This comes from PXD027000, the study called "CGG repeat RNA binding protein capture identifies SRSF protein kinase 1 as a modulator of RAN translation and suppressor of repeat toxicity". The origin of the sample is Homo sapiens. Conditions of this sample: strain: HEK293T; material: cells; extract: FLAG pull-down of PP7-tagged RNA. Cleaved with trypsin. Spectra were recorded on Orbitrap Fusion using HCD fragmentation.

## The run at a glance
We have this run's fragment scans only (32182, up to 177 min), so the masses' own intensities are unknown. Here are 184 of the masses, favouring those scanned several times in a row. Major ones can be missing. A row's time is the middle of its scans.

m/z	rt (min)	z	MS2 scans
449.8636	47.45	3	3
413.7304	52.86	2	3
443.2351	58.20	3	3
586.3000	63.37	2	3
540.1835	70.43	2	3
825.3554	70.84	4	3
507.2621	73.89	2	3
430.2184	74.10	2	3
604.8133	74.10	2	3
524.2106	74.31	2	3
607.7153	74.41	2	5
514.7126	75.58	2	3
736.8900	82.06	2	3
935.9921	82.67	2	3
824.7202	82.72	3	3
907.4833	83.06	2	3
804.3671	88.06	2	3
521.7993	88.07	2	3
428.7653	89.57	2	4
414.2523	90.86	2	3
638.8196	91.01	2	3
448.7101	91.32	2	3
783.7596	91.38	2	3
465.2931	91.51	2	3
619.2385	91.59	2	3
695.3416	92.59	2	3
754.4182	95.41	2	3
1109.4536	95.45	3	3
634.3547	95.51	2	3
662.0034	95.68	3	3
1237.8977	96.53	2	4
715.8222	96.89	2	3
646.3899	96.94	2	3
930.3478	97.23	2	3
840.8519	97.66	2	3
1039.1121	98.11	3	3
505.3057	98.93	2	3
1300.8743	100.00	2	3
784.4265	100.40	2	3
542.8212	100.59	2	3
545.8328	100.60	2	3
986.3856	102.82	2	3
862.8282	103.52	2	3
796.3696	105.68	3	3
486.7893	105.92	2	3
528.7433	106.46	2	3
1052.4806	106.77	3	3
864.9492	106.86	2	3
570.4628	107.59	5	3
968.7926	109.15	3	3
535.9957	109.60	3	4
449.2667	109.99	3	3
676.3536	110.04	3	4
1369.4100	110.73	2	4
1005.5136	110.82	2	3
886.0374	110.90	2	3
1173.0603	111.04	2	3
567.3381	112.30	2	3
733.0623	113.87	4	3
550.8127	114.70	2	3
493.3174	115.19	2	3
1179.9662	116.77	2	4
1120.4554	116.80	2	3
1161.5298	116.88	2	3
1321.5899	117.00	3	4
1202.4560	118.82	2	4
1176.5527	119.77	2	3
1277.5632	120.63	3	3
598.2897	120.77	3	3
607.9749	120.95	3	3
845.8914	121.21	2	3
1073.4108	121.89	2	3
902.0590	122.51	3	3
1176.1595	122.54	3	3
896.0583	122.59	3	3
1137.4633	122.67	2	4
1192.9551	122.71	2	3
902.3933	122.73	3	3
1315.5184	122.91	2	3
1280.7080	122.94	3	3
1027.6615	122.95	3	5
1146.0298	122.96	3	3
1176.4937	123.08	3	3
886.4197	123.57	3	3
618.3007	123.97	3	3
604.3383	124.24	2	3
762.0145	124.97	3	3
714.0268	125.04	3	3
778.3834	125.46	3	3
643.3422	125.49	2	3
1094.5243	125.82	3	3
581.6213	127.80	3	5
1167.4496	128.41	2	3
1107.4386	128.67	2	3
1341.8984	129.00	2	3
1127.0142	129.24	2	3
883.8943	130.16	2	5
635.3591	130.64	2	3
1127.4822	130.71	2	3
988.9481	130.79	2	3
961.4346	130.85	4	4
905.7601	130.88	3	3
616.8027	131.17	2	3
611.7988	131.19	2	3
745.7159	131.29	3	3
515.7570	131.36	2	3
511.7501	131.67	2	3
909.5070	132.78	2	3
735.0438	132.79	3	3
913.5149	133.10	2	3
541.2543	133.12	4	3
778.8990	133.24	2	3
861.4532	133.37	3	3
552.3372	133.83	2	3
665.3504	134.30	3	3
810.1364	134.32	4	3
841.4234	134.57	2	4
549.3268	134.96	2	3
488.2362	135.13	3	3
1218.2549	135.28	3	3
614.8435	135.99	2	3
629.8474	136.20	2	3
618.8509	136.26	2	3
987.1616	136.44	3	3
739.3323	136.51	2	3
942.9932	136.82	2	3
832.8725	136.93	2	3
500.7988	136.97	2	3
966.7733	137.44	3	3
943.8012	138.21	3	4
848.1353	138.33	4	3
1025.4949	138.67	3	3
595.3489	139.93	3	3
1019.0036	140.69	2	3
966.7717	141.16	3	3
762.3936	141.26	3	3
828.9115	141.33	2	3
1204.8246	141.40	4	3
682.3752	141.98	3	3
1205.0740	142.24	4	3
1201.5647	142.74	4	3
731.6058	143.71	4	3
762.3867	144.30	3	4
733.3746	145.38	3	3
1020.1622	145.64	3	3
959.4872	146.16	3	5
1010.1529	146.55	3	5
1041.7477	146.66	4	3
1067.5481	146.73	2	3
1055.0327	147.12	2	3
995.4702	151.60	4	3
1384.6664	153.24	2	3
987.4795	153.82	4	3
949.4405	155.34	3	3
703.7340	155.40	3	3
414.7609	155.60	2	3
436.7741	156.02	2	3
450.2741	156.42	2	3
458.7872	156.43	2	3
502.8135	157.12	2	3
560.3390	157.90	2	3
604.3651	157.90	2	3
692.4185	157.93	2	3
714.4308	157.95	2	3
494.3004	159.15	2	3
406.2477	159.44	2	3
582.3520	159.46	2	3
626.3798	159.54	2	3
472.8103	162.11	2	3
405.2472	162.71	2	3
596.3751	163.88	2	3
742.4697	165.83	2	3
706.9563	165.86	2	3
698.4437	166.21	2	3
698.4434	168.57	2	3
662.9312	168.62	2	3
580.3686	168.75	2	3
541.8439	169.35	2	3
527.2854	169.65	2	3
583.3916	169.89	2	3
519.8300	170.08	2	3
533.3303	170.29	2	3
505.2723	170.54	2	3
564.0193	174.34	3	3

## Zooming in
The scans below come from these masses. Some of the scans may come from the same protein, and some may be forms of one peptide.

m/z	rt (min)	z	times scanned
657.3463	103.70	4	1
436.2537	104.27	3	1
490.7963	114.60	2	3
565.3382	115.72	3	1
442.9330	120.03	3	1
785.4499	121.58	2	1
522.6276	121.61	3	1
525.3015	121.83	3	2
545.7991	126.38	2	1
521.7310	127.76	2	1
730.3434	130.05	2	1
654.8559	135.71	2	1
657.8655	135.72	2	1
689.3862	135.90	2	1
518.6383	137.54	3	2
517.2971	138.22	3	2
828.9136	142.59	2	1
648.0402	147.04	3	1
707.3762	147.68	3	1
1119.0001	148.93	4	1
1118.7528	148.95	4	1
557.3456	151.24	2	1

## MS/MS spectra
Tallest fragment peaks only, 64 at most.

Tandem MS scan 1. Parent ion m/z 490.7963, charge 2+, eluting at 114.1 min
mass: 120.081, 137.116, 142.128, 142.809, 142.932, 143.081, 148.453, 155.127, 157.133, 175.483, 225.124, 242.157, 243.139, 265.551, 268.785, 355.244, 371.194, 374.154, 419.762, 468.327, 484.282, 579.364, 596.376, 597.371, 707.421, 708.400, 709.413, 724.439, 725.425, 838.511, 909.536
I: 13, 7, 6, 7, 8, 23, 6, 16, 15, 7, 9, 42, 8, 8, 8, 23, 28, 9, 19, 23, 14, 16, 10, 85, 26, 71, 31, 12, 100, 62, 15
What it could be:
1. AALQELLSK[+8.0142] (near certain)
Source protein: Small ribosomal subunit protein eS25 (RPS25, P62851)
Ions assigned:
137.12 → y1-H2O
143.08 → b2
155.13 → y1
242.16 → y2
355.24 → y3
371.19 → int. LQE
419.76 → y7²⁺
468.33 → y4
579.36 → y5-H2O
597.37 → y5
707.42 → y6-H2O
708.40 → y6-NH3
725.43 → y6
838.51 → y7
909.54 → y8

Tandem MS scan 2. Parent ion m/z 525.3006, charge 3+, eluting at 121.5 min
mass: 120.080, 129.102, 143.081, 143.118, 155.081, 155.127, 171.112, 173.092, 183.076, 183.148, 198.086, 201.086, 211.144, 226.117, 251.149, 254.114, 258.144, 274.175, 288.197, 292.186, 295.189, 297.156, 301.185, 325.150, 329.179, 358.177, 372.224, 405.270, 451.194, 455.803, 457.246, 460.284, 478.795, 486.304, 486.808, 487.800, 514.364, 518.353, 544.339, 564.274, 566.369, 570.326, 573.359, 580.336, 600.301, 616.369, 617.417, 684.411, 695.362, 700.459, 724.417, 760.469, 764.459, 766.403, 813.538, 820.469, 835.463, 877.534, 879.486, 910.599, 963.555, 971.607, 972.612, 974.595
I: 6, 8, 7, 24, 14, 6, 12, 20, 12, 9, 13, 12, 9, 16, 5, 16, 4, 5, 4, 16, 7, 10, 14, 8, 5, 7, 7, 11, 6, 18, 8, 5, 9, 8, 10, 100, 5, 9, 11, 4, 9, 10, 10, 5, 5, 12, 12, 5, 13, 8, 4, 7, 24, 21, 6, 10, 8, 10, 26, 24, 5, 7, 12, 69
What it could be:
1. EAAASGLPLM[+15.9949]VIIHK[+8.0142] (near certain)
Source protein: Thioredoxin domain-containing protein 12 (TXNDC12, O95881)
Ions assigned:
143.08 → int. AA
143.12 → int. GL-CO
155.13 → y1
171.11 → int. GL
173.09 → a2
183.08 → b2-H2O
183.15 → int. LP-CO
201.09 → b2
211.14 → int. LP
251.15 → int. IH
254.11 → b3-H2O
258.14 → int. SGL
274.18 → y2-H2O
292.19 → y2
325.15 → b4-H2O
329.18 → int. ASGL
358.18 → int. PLM[+15.9949]
405.27 → y3
455.80 → y8-CH4SO²⁺
457.25 → int. PLM[+15.9949]V
487.80 → y8²⁺
518.35 → y4
544.34 → y9²⁺
600.30 → b7
616.37 → y11²⁺
617.42 → y5
700.46 → y6-CH4SO
764.46 → y6
813.54 → y7-CH4SO
877.53 → y7
910.60 → y8-CH4SO
974.60 → y8

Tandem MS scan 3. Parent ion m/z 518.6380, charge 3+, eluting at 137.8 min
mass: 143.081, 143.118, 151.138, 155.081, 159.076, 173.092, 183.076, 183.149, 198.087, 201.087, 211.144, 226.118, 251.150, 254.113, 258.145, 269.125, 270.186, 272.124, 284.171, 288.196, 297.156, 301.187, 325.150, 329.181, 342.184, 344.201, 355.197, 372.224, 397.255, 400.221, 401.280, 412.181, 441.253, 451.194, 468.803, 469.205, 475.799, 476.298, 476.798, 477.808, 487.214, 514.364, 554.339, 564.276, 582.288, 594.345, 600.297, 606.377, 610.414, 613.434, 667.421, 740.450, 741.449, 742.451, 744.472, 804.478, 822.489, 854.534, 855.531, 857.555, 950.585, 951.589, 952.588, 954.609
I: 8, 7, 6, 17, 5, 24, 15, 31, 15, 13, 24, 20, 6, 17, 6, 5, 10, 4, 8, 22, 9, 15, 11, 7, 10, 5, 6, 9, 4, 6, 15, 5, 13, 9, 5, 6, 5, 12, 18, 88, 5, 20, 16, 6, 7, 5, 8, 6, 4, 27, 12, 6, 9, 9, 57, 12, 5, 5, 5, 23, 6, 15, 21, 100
Against scan 2, the neutral mass is about 19.99 Da lighter. Shared peaks include that scan's b2 and b7. Shifted by that mass, divided by the ion's charge: that scan's y6 to 744.47, y7 to 857.56, y8 to 954.61, y8²⁺ to 477.81, y11²⁺ to 606.38.
What it could be:
1. EAAASGLPLMVIIHK[+4.0251] (near certain)
Source protein: Thioredoxin domain-containing protein 12 (TXNDC12, O95881)
Ions assigned:
143.08 → int. AA
151.14 → y1
159.08 → int. AS
173.09 → a2
183.08 → b2-H2O
183.15 → int. LP-CO
201.09 → b2
211.14 → int. LP
251.15 → int. IH
254.11 → b3-H2O
258.15 → int. SGL
270.19 → y2-H2O
272.12 → b3
288.20 → y2
325.15 → b4-H2O
329.18 → int. ASGL
342.18 → int. PLM
344.20 → int. LMV
355.20 → int. SGLP
401.28 → y3
412.18 → b5-H2O
441.25 → int. PLMV
469.21 → b6-H2O
477.81 → y8²⁺
487.21 → b6
514.36 → y4
554.34 → int. PLMVI
582.29 → b7-H2O
600.30 → b7
606.38 → y11²⁺
613.43 → y5
667.42 → int. PLMVII
744.47 → y6
857.56 → y7
954.61 → y8

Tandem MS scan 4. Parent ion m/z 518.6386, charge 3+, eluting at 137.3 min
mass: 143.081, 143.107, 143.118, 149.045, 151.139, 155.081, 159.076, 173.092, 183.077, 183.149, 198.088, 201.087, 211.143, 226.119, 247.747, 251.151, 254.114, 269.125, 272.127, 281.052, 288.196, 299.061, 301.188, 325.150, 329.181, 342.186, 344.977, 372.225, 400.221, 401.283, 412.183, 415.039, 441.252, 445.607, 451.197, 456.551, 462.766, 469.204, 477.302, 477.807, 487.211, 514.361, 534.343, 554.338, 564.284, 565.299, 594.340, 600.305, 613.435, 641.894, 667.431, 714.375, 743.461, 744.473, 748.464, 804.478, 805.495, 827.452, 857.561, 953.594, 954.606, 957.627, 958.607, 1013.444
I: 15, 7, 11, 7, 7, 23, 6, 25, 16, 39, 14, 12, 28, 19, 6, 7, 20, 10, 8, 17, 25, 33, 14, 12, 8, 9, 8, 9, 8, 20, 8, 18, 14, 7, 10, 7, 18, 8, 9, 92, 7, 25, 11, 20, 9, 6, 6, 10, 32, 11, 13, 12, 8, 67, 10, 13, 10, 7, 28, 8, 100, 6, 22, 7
The same precursor as scan 3. Shared peaks include that scan's y2, y3, y4, y5, y6, y7, y8 and y8²⁺.
What it could be:
1. EAAASGLPLMVIIHK[+4.0251] (near certain)
Source protein: Thioredoxin domain-containing protein 12 (TXNDC12, O95881)
Ions assigned:
143.08 → int. AA
151.14 → y1
159.08 → int. AS
173.09 → a2
183.08 → b2-H2O
183.15 → int. LP-CO
201.09 → b2
211.14 → int. LP
251.15 → int. IH
254.11 → b3-H2O
272.13 → b3
288.20 → y2
325.15 → b4-H2O
329.18 → int. ASGL
342.19 → int. PLM
401.28 → y3
412.18 → b5-H2O
441.25 → int. PLMV
469.20 → b6-H2O
477.81 → y8²⁺
487.21 → b6
514.36 → y4
534.34 → y9²⁺
554.34 → y10-NH3²⁺
600.31 → b7
613.44 → y5
641.89 → y12²⁺
744.47 → y6
857.56 → y7
954.61 → y8

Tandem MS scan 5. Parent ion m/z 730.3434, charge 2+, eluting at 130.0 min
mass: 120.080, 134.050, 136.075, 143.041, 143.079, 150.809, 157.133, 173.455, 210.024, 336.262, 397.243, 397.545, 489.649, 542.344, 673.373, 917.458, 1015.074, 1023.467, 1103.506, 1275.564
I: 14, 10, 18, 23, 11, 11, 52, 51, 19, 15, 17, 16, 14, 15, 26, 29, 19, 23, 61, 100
What it could be:
1. AIGDGEDEMLFTR[+6.0201] (very likely)
Source protein: Insulin receptor substrate 4 (IRS4, O14654)
Ions assigned:
120.08 → imm. F
157.13 → a2
542.34 → y4
673.37 → y5
917.46 → y7
1103.51 → y9
1275.56 → y11

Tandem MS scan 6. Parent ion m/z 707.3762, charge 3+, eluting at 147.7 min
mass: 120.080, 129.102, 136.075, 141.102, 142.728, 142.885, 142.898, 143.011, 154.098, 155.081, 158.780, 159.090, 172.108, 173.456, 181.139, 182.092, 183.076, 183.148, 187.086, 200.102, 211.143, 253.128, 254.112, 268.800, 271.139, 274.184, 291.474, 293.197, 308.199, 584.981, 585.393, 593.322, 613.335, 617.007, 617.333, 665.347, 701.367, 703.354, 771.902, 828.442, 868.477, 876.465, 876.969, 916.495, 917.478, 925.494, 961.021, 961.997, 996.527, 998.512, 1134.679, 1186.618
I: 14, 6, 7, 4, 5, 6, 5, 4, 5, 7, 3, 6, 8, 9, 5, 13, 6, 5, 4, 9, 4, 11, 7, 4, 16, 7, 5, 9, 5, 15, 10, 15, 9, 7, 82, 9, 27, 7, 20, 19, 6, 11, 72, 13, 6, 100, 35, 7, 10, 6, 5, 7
What it could be:
1. QAAPPIELDAVWEDIR[+6.0201]ER[+6.0201] (near certain)
Source protein: Pre-mRNA-processing factor 40 homolog A (PRPF40A, O75400)
Ions assigned:
159.09 → imm. W
172.11 → a2
181.14 → y1
182.09 → b2-H2O
183.08 → b2-NH3
183.15 → int. PI-CO
200.10 → b2
211.14 → int. PI
253.13 → b3-H2O
254.11 → b3-NH3
271.14 → b3
293.20 → y4²⁺
308.20 → int. PPI
585.39 → y4
593.32 → y9²⁺
617.33 → y15³⁺
665.35 → int. PPIELD
701.37 → prec-H2O³⁺
771.90 → y12²⁺
828.44 → y13²⁺
876.97 → y14²⁺
916.50 → y15-H2O²⁺
917.48 → b9-H2O
925.49 → y15²⁺
961.02 → y16²⁺
962.00 → b17-NH3²⁺
996.53 → y17²⁺
998.51 → y7-NH3

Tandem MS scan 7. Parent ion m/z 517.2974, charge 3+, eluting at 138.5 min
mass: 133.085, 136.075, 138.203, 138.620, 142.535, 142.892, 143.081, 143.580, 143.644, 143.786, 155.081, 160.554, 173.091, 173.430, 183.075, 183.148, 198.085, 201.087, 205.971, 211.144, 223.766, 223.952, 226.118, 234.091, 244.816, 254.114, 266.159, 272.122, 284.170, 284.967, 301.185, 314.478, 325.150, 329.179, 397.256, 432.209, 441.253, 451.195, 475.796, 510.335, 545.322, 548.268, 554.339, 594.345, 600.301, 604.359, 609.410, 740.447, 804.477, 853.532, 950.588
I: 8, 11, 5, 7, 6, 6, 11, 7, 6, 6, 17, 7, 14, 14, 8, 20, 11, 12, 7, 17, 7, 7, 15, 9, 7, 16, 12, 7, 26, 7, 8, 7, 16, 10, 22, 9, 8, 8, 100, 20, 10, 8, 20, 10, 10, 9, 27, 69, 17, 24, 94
Compared with scan 3, the neutral mass is about 4.02 Da lighter. Shared peaks include that scan's b2, b3 and b7. Moved by the same mass: that scan's y2 to 284.17, y3 to 397.26, y4 to 510.34, y5 to 609.41, y6 to 740.45.
What it could be:
1. EAAASGLPLMVIIHK (near certain)
Source protein: Thioredoxin domain-containing protein 12 (TXNDC12, O95881)
Ions assigned:
143.08 → int. AA
173.09 → a2
183.08 → b2-H2O
183.15 → int. LP-CO
201.09 → b2
211.14 → int. LP
254.11 → b3-H2O
266.16 → y2-H2O
272.12 → b3
284.17 → y2
325.15 → b4-H2O
329.18 → int. ASGL
397.26 → y3
441.25 → int. PLMV
475.80 → y8²⁺
510.34 → y4
554.34 → int. PLMVI
600.30 → b7
604.36 → y11²⁺
609.41 → y5
740.45 → y6
853.53 → y7
950.59 → y8

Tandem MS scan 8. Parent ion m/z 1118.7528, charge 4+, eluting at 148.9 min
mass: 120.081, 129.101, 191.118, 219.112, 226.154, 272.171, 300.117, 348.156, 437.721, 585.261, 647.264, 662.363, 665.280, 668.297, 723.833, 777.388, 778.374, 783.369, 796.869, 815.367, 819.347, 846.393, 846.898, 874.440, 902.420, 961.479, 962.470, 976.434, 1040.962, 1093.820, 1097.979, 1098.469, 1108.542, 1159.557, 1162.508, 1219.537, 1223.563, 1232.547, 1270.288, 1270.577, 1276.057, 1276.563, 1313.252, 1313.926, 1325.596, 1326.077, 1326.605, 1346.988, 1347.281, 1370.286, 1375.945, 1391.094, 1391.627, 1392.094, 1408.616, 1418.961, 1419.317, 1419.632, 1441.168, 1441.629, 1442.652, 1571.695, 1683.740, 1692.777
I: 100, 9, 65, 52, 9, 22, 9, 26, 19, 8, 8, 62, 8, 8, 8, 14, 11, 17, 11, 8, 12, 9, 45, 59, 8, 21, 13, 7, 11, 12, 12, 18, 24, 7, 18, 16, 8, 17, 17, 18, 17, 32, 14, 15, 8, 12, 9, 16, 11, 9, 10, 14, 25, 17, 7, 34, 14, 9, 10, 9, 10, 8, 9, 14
What it could be:
1. FAESTEISELSHNFVMVNLEDEEEPKDEDFSPDGGYIPR (near certain)
Source protein: Thioredoxin domain-containing protein 12 (TXNDC12, O95881)
Ions assigned:
120.08 → imm. F
191.12 → a2
219.11 → b2
226.15 → int. PK
272.17 → y2
300.12 → int. SPD
348.16 → b3
437.72 → y8²⁺
647.26 → b6-H2O
662.36 → y6
665.28 → b6
668.30 → y12-NH3²⁺
777.39 → y7
778.37 → b7
796.87 → b14²⁺
846.39 → b15²⁺
846.90 → y15²⁺
874.44 → y8
902.42 → y16-H2O²⁺
961.48 → y9
976.43 → b9-H2O
1097.98 → y19²⁺
1108.54 → y10
1162.51 → y20²⁺
1223.56 → y11
1232.55 → b32³⁺
1276.06 → y22²⁺
1276.56 → y22²⁺+i
1325.60 → y23²⁺
1326.08 → b23²⁺
1391.09 → y24²⁺
1692.78 → y15

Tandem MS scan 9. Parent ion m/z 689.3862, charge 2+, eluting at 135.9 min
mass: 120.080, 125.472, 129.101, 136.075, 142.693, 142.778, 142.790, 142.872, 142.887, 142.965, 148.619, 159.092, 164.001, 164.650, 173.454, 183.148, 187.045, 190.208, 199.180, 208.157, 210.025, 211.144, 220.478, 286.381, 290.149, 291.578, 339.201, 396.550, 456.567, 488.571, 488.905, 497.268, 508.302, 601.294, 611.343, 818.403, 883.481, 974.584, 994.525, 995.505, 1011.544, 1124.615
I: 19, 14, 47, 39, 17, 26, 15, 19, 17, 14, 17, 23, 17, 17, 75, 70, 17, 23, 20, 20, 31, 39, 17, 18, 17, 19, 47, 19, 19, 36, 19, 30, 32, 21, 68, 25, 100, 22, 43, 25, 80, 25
What it could be:
1. GVPLQFDINSVGK[+4.0251] (near certain)
Source protein: UAP56-interacting factor (FYTTD1, Q96QD9)
Ions assigned:
120.08 → imm. F
129.10 → a2
208.16 → y2
339.20 → int. PLQ
497.27 → y9-H2O²⁺
508.30 → y5
601.29 → int. PLQFD
611.34 → y11²⁺
883.48 → y8
994.53 → y9-NH3
1011.54 → y9
1124.62 → y10

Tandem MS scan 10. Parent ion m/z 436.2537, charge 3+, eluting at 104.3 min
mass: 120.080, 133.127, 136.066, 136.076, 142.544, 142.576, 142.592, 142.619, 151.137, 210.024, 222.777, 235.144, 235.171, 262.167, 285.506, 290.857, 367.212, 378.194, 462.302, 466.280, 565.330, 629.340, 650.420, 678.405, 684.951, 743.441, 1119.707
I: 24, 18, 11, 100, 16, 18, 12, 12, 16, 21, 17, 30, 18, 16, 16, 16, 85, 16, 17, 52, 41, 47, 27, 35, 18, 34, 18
What it could be:
1. K[+4.0251]FLDGIYVSEK[+4.0251] (near certain)
Source protein: Large ribosomal subunit protein uL6 (RPL9, P32969)
Ions assigned:
120.08 → imm. F
133.13 → y1-H2O
136.08 → imm. Y
151.14 → y1
262.17 → y2-H2O
367.21 → y3
466.28 → y4
565.33 → b5
629.34 → y5
678.41 → b6

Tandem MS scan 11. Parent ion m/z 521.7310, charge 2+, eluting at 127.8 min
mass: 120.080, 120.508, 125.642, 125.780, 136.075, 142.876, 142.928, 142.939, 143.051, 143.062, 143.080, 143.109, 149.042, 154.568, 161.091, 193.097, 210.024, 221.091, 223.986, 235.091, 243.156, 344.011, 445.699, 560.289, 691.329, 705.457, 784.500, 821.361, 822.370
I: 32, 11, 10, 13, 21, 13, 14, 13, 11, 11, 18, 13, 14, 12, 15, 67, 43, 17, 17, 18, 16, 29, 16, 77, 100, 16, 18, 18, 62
What it could be:
1. GYMMMFPR[+10.0083] (toss-up)
Source protein: Insulin receptor substrate 4 (IRS4, O14654), if the peptide is right
Ions assigned:
120.08 → imm. F
136.08 → imm. Y
193.10 → a2
221.09 → b2
560.29 → y4
691.33 → y5
822.37 → y6

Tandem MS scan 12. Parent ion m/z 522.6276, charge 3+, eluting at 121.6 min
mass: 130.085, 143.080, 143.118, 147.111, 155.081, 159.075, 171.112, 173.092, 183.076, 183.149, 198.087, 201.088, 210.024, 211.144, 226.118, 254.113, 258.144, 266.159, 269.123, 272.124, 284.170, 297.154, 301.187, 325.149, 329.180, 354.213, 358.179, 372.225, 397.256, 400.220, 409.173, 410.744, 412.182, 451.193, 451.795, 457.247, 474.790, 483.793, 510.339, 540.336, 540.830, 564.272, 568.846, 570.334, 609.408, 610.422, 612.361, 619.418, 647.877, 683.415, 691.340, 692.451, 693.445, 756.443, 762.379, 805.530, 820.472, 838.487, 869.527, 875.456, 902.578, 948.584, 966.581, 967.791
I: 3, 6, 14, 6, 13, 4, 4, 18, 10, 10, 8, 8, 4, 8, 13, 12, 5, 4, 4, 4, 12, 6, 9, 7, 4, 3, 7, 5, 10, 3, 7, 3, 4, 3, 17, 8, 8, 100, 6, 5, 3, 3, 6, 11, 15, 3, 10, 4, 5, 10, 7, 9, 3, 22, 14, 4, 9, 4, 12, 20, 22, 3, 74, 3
Against scan 2, this peptide measures about 8.02 Da lighter. The peaks in common include that scan's b2. Moved by the same mass: that scan's y1 to 147.11, y2 to 284.17, y3 to 397.26, y4 to 510.34, y5 to 609.41.
What it could be:
1. EAAASGLPLM[+15.9949]VIIHK (near certain)
Source protein: Thioredoxin domain-containing protein 12 (TXNDC12, O95881)
Ions assigned:
130.09 → y1-NH3
143.08 → int. AA
143.12 → int. GL-CO
147.11 → y1
159.08 → int. AS
171.11 → int. GL
173.09 → a2
183.08 → b2-H2O
183.15 → int. LP-CO
201.09 → b2
211.14 → int. LP
254.11 → b3-H2O
258.14 → int. SGL
266.16 → y2-H2O
272.12 → b3
284.17 → y2
325.15 → b4-H2O
329.18 → int. ASGL
358.18 → int. PLM[+15.9949]
397.26 → y3
412.18 → b5-H2O
451.80 → y8-CH4SO²⁺
457.25 → int. PLM[+15.9949]V
483.79 → y8²⁺
510.34 → y4
540.34 → y9²⁺
568.85 → y10²⁺
570.33 → int. PLM[+15.9949]VI
609.41 → y5
612.36 → y11²⁺
647.88 → y12²⁺
683.42 → int. PLM[+15.9949]VII
756.44 → y6
805.53 → y7-CH4SO
869.53 → y7
902.58 → y8-CH4SO
966.58 → y8

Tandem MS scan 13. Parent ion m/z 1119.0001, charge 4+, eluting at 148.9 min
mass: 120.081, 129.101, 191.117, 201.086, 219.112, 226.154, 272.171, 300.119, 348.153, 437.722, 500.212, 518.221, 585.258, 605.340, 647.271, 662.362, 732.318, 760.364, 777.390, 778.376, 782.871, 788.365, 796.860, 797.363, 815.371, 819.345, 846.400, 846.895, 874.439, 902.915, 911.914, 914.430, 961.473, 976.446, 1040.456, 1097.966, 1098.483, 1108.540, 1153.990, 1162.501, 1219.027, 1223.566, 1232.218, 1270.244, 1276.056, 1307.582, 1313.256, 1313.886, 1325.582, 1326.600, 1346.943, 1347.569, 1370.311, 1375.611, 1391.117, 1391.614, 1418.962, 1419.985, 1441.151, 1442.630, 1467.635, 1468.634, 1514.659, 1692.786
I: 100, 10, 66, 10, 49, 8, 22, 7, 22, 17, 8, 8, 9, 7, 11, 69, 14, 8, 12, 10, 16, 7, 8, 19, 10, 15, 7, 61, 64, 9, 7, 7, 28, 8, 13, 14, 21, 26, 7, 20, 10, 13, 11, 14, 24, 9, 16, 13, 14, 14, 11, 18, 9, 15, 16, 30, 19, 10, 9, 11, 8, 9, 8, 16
What it could be:
1. FAESTEISELSHNFVMVN[+0.9840]LEDEEEPKDEDFSPDGGYIPR (long shot)
2. FAESTEISELSHNFVMVNLEDEEEPKDEDFSPDGGYIPR picked at isotope +1 (long shot)
3. FAESTEISELSHN[+0.9840]FVMVNLEDEEEPKDEDFSPDGGYIPR (long shot)
Source protein: Thioredoxin domain-containing protein 12 (TXNDC12, O95881), if the peptide is right
Ions assigned for the first candidate:
120.08 → imm. F
191.12 → a2
201.09 → int. AE
219.11 → b2
226.15 → int. PK
272.17 → y2
300.12 → int. SPD
348.15 → b3
437.72 → y8²⁺
518.22 → b5-H2O
605.34 → y5
647.27 → b6-H2O
662.36 → y6
732.32 → y19³⁺
760.36 → b7-H2O
777.39 → y7
788.37 → b14-NH3²⁺
796.86 → b14²⁺
846.40 → b15²⁺
846.90 → y15²⁺
874.44 → y8
902.92 → b16-H2O²⁺
911.91 → b16²⁺
961.47 → y9
1040.46 → y18²⁺
1097.97 → y19²⁺
1108.54 → y10
1153.99 → y20-NH3²⁺
1162.50 → y20²⁺
1219.03 → y21²⁺
1223.57 → y11
1270.24 → y33³⁺
1313.26 → y34³⁺
1326.60 → b23²⁺
1346.94 → y35³⁺
1391.12 → b24²⁺
1391.61 → y24²⁺
1418.96 → y37³⁺
1441.15 → y25²⁺
1442.63 → y38³⁺
1467.64 → y13
1468.63 → y13+i
1514.66 → y26²⁺
1692.79 → y15

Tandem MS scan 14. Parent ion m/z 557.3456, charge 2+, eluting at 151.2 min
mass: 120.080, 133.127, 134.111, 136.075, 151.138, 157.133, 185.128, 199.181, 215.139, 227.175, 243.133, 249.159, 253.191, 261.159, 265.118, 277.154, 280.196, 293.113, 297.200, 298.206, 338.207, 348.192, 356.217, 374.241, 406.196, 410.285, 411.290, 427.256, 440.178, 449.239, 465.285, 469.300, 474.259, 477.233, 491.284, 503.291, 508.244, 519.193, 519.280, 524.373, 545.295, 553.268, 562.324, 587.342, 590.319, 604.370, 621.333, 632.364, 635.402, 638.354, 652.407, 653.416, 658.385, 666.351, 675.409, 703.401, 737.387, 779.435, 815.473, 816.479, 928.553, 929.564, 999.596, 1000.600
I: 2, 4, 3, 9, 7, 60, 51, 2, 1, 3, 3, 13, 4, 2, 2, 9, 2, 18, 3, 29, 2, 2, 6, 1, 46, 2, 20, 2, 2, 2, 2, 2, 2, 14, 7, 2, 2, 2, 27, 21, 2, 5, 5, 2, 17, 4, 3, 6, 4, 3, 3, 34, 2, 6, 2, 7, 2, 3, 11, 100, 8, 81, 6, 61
What it could be:
1. IAIYELLFK[+4.0251] (near certain)
Source protein: Small ribosomal subunit protein eS10 (RPS10, P46783)
Ions assigned:
120.08 → imm. F
133.13 → y1-H2O
134.11 → y1-NH3
136.08 → imm. Y
151.14 → y1
157.13 → a2
185.13 → b2
199.18 → int. LL-CO
215.14 → int. EL-CO
227.18 → int. LL
243.13 → int. EL
249.16 → int. IY-CO
261.16 → int. LF
265.12 → int. YE-CO
277.15 → int. IY
280.20 → y2-H2O
293.11 → int. YE
298.21 → y2
338.21 → int. ELL-H2O
348.19 → int. AIY
356.22 → int. ELL
374.24 → int. LLF
406.20 → int. IYE
411.29 → y3
465.29 → y7²⁺
477.23 → int. AIYE
519.28 → int. IYEL
524.37 → y4
562.32 → a5
590.32 → b5
635.40 → y5-H2O
653.42 → y5
675.41 → a6
703.40 → b6
816.48 → b7
929.56 → y7
1000.60 → y8

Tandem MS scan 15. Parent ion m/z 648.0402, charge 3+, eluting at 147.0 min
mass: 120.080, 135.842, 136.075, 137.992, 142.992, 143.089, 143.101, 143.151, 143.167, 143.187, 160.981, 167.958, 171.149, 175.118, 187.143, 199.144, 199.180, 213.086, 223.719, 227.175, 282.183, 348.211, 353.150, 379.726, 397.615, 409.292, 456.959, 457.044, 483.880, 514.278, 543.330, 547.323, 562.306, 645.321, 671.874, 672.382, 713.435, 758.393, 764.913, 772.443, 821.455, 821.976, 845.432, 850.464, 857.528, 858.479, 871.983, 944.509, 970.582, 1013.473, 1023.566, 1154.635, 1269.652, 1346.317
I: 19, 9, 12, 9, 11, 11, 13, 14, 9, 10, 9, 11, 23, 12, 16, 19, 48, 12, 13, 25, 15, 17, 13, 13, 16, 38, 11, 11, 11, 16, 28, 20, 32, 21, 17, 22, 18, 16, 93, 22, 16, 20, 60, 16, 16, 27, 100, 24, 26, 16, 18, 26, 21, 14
What it could be:
1. ILPNK[+8.0142]VDPLVSLMMVEK[+8.0142] (near certain)
Source protein: 26S proteasome regulatory subunit 8 (PSMC5, P62195)
Ions assigned:
199.18 → a2
227.18 → b2
348.21 → int. PNK[+8.0142]
514.28 → y4
562.31 → int. PNK[+8.0142]VD
645.32 → y5
758.39 → y6
821.46 → b15-NH3²⁺
845.43 → y7
858.48 → y15²⁺
944.51 → y8
1154.64 → y10
1269.65 → y11

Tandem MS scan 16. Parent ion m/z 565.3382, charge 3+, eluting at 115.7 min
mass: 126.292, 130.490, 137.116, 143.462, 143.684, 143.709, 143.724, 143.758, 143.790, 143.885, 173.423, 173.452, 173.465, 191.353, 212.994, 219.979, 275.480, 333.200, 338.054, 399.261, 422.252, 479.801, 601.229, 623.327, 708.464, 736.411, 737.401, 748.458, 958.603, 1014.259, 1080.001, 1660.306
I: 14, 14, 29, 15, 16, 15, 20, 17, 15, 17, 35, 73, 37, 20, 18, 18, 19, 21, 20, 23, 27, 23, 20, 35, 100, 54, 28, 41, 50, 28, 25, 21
What it could be:
1. K[+8.0142]EAAASGLPLMVIIHK[+8.0142] (toss-up)
Source protein: Thioredoxin domain-containing protein 12 (TXNDC12, O95881), if the peptide is right
Ions assigned:
137.12 → y1-H2O
479.80 → y8²⁺
623.33 → b7
736.41 → b8
748.46 → y6
958.60 → y8

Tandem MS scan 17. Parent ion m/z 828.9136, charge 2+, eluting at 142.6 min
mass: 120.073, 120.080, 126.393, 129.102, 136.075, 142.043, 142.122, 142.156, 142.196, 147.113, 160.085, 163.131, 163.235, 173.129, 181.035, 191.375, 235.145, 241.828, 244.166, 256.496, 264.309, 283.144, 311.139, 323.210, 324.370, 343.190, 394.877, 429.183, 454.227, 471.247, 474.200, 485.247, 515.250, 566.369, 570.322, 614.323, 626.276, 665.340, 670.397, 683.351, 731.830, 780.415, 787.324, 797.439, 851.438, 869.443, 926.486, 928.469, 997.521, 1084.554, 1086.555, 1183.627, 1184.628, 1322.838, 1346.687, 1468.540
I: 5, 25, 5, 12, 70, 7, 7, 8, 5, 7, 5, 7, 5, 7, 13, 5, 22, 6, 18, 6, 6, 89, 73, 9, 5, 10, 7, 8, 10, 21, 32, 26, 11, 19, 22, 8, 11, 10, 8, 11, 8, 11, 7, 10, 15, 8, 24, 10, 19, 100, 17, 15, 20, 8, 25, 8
What it could be:
1. YFYVSAEQVVQGMK[+8.0142] (near certain)
Source protein: Thioredoxin domain-containing protein 12 (TXNDC12, O95881)
Ions assigned:
120.08 → imm. F
136.08 → imm. Y
283.14 → a2
311.14 → b2
343.19 → y3
471.25 → y4
474.20 → b3
570.32 → y5
665.34 → y12-NH3²⁺
780.42 → y7-NH3
797.44 → y7
926.49 → y8
997.52 → y9
1084.55 → y10
1183.63 → y11
1184.63 → y11+i
1346.69 → y12

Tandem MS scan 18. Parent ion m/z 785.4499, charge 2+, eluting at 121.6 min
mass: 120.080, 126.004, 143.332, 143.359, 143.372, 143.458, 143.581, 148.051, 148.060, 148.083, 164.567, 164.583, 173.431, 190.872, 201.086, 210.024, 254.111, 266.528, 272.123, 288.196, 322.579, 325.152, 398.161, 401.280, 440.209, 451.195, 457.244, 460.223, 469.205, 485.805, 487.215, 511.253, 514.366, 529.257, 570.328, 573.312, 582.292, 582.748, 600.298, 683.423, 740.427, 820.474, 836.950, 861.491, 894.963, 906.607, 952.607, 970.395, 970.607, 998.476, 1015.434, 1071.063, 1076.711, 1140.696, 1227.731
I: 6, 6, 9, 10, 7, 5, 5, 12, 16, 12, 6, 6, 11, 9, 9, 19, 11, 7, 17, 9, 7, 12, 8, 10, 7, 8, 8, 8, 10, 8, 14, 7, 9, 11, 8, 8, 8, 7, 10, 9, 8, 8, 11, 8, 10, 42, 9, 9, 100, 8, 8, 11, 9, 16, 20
Relative to scan 12, the neutral mass is about 4.02 Da heavier. Shared peaks include that scan's b2 and b3. Shifted by that mass, divided by the ion's charge: scan 12's y2 to 288.20, y3 to 401.28, y4 to 514.37, y8 to 970.61, y8²⁺ to 485.81.
What it could be:
1. EAAASGLPLM[+15.9949]VIIHK[+4.0251] (very likely)
Source protein: Thioredoxin domain-containing protein 12 (TXNDC12, O95881)
Ions assigned:
201.09 → b2
254.11 → b3-H2O
272.12 → b3
288.20 → y2
325.15 → b4-H2O
401.28 → y3
457.24 → int. PLM[+15.9949]V
469.21 → b6-H2O
485.81 → y8²⁺
487.22 → b6
514.37 → y4
570.33 → int. PLM[+15.9949]VI
582.29 → b7-H2O
600.30 → b7
906.61 → y8-CH4SO
970.61 → y8
1076.71 → y10-CH4SO
1140.70 → y10
1227.73 → y11

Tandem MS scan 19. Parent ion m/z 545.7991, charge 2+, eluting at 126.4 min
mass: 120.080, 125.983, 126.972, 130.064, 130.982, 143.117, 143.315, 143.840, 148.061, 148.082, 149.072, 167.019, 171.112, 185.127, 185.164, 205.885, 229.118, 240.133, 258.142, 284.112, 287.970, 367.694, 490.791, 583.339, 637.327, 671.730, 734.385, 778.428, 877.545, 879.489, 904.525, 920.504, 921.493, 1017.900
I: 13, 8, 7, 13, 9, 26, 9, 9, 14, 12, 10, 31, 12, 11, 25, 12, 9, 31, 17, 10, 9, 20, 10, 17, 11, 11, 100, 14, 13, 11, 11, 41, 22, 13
What it could be:
1. AVSVPASFFR[+10.0083] (near certain)
Source protein: Insulin receptor substrate 4 (IRS4, O14654)
Ions assigned:
120.08 → imm. F
143.12 → a2
171.11 → b2
185.13 → y1
240.13 → b3-H2O
258.14 → b3
367.69 → y6²⁺
637.33 → y5
734.39 → y6

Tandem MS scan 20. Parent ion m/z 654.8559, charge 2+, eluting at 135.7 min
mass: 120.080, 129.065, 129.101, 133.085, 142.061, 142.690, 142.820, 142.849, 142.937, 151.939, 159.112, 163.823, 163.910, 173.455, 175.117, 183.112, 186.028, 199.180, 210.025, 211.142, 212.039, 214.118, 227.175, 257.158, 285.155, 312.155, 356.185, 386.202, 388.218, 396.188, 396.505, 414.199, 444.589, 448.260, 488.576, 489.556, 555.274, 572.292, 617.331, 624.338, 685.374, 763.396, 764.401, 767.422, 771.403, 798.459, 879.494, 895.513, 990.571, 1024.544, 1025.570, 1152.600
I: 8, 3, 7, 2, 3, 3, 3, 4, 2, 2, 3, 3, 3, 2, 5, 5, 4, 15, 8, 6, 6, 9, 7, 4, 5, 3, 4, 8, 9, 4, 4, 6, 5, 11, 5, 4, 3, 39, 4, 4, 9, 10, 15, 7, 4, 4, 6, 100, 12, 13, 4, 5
What it could be:
1. GVGAEPLLPWNR (near certain)
Source protein: 5'-3' exoribonuclease 2 (XRN2, Q9H0D6)
Ions assigned:
129.07 → int. GA
129.10 → a2
175.12 → y1
199.18 → int. LL-CO
211.14 → int. PL
214.12 → b3
227.18 → int. LL
257.16 → a4
285.16 → b4
386.20 → a5
396.19 → b5-H2O
414.20 → b5
448.26 → y7²⁺
555.27 → y4-NH3
572.29 → y4
617.33 → y11-H2O²⁺
624.34 → b7
685.37 → y5
798.46 → y6
895.51 → y7
1024.54 → y8
1152.60 → y10

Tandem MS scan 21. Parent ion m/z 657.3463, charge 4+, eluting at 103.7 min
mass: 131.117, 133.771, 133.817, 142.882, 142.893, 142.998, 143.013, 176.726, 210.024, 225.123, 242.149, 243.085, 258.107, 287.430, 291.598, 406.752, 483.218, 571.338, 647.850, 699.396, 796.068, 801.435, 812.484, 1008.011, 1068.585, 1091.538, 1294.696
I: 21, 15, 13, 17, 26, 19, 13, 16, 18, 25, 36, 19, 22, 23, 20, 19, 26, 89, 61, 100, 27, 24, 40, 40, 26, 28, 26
What it could be:
1. IQAGEIGEMK[+4.0251]DGVPEGAQLQGPVHR[+6.0201] (very likely)
Source protein: Y-box-binding protein 3 (YBX3, P16989)
Ions assigned:
225.12 → b2-NH3
242.15 → b2
258.11 → int. AGE
406.75 → y7²⁺
483.22 → int. PEGAQ
571.34 → y5
647.85 → y12²⁺
699.40 → y6
812.48 → y7
1008.01 → y19²⁺
1068.59 → y10
1294.70 → y12

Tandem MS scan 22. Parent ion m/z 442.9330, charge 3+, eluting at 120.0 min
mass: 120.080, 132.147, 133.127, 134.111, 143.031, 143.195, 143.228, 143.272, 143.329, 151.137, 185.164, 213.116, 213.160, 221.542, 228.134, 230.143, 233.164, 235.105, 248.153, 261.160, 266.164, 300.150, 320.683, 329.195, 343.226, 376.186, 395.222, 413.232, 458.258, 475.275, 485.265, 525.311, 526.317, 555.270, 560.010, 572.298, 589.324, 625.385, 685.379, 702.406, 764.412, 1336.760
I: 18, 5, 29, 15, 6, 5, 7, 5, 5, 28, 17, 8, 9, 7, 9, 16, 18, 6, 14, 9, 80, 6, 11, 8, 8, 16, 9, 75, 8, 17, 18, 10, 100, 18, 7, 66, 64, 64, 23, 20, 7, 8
What it could be:
1. DK[+4.0251]LNNLVLFDK[+4.0251] (near certain)
Source protein: Small ribosomal subunit protein eS25 (RPS25, P62851)
Ions assigned:
120.08 → imm. F
133.13 → y1-H2O
134.11 → y1-NH3
151.14 → y1
185.16 → int. LV-CO
213.16 → int. LV
228.13 → int. LN
230.14 → b2-H2O
233.16 → int. LF-CO
248.15 → b2
261.16 → int. LF
266.16 → y2
343.23 → b3-H2O
376.19 → int. LFD
395.22 → y3-H2O
413.23 → y3
458.26 → b4-NH3
475.28 → b4
526.32 → y4
572.30 → b5-NH3
589.32 → b5
625.39 → y5
685.38 → b6-NH3
702.41 → b6

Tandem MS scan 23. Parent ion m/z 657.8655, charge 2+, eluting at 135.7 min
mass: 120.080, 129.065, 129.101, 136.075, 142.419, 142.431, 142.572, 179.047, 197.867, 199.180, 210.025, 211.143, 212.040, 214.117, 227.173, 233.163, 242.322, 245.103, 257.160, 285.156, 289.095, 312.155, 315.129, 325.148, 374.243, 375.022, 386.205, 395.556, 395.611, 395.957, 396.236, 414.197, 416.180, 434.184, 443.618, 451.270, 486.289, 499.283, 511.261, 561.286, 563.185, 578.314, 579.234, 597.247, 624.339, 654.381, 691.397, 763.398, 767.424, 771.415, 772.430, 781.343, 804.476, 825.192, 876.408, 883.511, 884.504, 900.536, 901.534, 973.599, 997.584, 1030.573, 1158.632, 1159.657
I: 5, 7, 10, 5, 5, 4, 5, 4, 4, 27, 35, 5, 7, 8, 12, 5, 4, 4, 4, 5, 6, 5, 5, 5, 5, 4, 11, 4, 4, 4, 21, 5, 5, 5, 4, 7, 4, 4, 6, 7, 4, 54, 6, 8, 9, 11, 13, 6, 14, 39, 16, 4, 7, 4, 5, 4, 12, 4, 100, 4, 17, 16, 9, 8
Compared with scan 20, this peptide measures about 6.02 Da heavier. The peaks in common include that scan's b3, b4, b5 and b7. Shifted by that mass, divided by the ion's charge: that scan's y4 to 578.31, y5 to 691.40, y6 to 804.48, y7 to 901.53, y7²⁺ to 451.27.
What it could be:
1. GVGAEPLLPWNR[+6.0201] (near certain)
Source protein: 5'-3' exoribonuclease 2 (XRN2, Q9H0D6)
Ions assigned:
129.10 → a2
214.12 → b3
257.16 → a4
285.16 → b4
386.21 → a5
414.20 → b5
451.27 → y7²⁺
511.26 → int. LPWN
561.29 → y4-NH3
578.31 → y4
624.34 → b7
691.40 → y5
804.48 → y6
884.50 → y7-NH3
901.53 → y7
1030.57 → y8
1158.63 → y10

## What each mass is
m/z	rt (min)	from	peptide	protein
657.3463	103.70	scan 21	IQAGEIGEMK[+4.0251]DGVPEGAQLQGPVHR[+6.0201]	YBX3
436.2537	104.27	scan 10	K[+4.0251]FLDGIYVSEK[+4.0251]	RPL9
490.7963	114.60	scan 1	AALQELLSK[+8.0142]	RPS25
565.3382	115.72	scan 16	K[+8.0142]EAAASGLPLMVIIHK[+8.0142] (uncertain)	TXNDC12, if the peptide is right
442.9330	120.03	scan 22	DK[+4.0251]LNNLVLFDK[+4.0251]	RPS25
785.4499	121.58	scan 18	EAAASGLPLM[+15.9949]VIIHK[+4.0251]	TXNDC12
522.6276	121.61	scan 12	EAAASGLPLM[+15.9949]VIIHK	TXNDC12
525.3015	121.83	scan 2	EAAASGLPLM[+15.9949]VIIHK[+8.0142]	TXNDC12
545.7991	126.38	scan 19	AVSVPASFFR[+10.0083]	IRS4
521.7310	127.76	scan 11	GYMMMFPR[+10.0083] (uncertain)	IRS4, if the peptide is right
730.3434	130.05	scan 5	AIGDGEDEMLFTR[+6.0201]	IRS4
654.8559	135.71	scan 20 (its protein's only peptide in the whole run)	GVGAEPLLPWNR	XRN2 (rests on one peptide)
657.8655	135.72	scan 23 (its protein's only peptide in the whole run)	GVGAEPLLPWNR[+6.0201]	XRN2 (rests on one peptide)
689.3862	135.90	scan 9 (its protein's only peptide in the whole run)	GVPLQFDINSVGK[+4.0251]	FYTTD1 (rests on one peptide)
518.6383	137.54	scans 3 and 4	EAAASGLPLMVIIHK[+4.0251]	TXNDC12
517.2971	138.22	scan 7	EAAASGLPLMVIIHK	TXNDC12
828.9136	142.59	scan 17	YFYVSAEQVVQGMK[+8.0142]	TXNDC12
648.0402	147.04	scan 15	ILPNK[+8.0142]VDPLVSLMMVEK[+8.0142]	PSMC5
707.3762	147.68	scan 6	QAAPPIELDAVWEDIR[+6.0201]ER[+6.0201]	PRPF40A
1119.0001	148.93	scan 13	FAESTEISELSHNFVMVN[+0.9840]LEDEEEPKDEDFSPDGGYIPR (only a guess)	TXNDC12, if the peptide is right
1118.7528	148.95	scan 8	FAESTEISELSHNFVMVNLEDEEEPKDEDFSPDGGYIPR	TXNDC12
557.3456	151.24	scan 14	IAIYELLFK[+4.0251]	RPS10

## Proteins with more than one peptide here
- Scans 1 and 22: 2 peptides of Small ribosomal subunit protein eS25 (RPS25, P62851). These scans cover residues 42-52 and 86-94 of its 125 residues.
- Scans 2, 3, 4, 7, 8, 12, 17 and 18: 3 peptides of Thioredoxin domain-containing protein 12 (TXNDC12, O95881). These scans cover residues 49-63, 76-114 and 139-152 of its 172 residues. Scans 13 and 16 may belong here too.
- Scans 5 and 19: 2 peptides of Insulin receptor substrate 4 (IRS4, O14654). These scans cover residues 385-397 and 425-434 of its 1257 residues. Scan 11 may belong here too.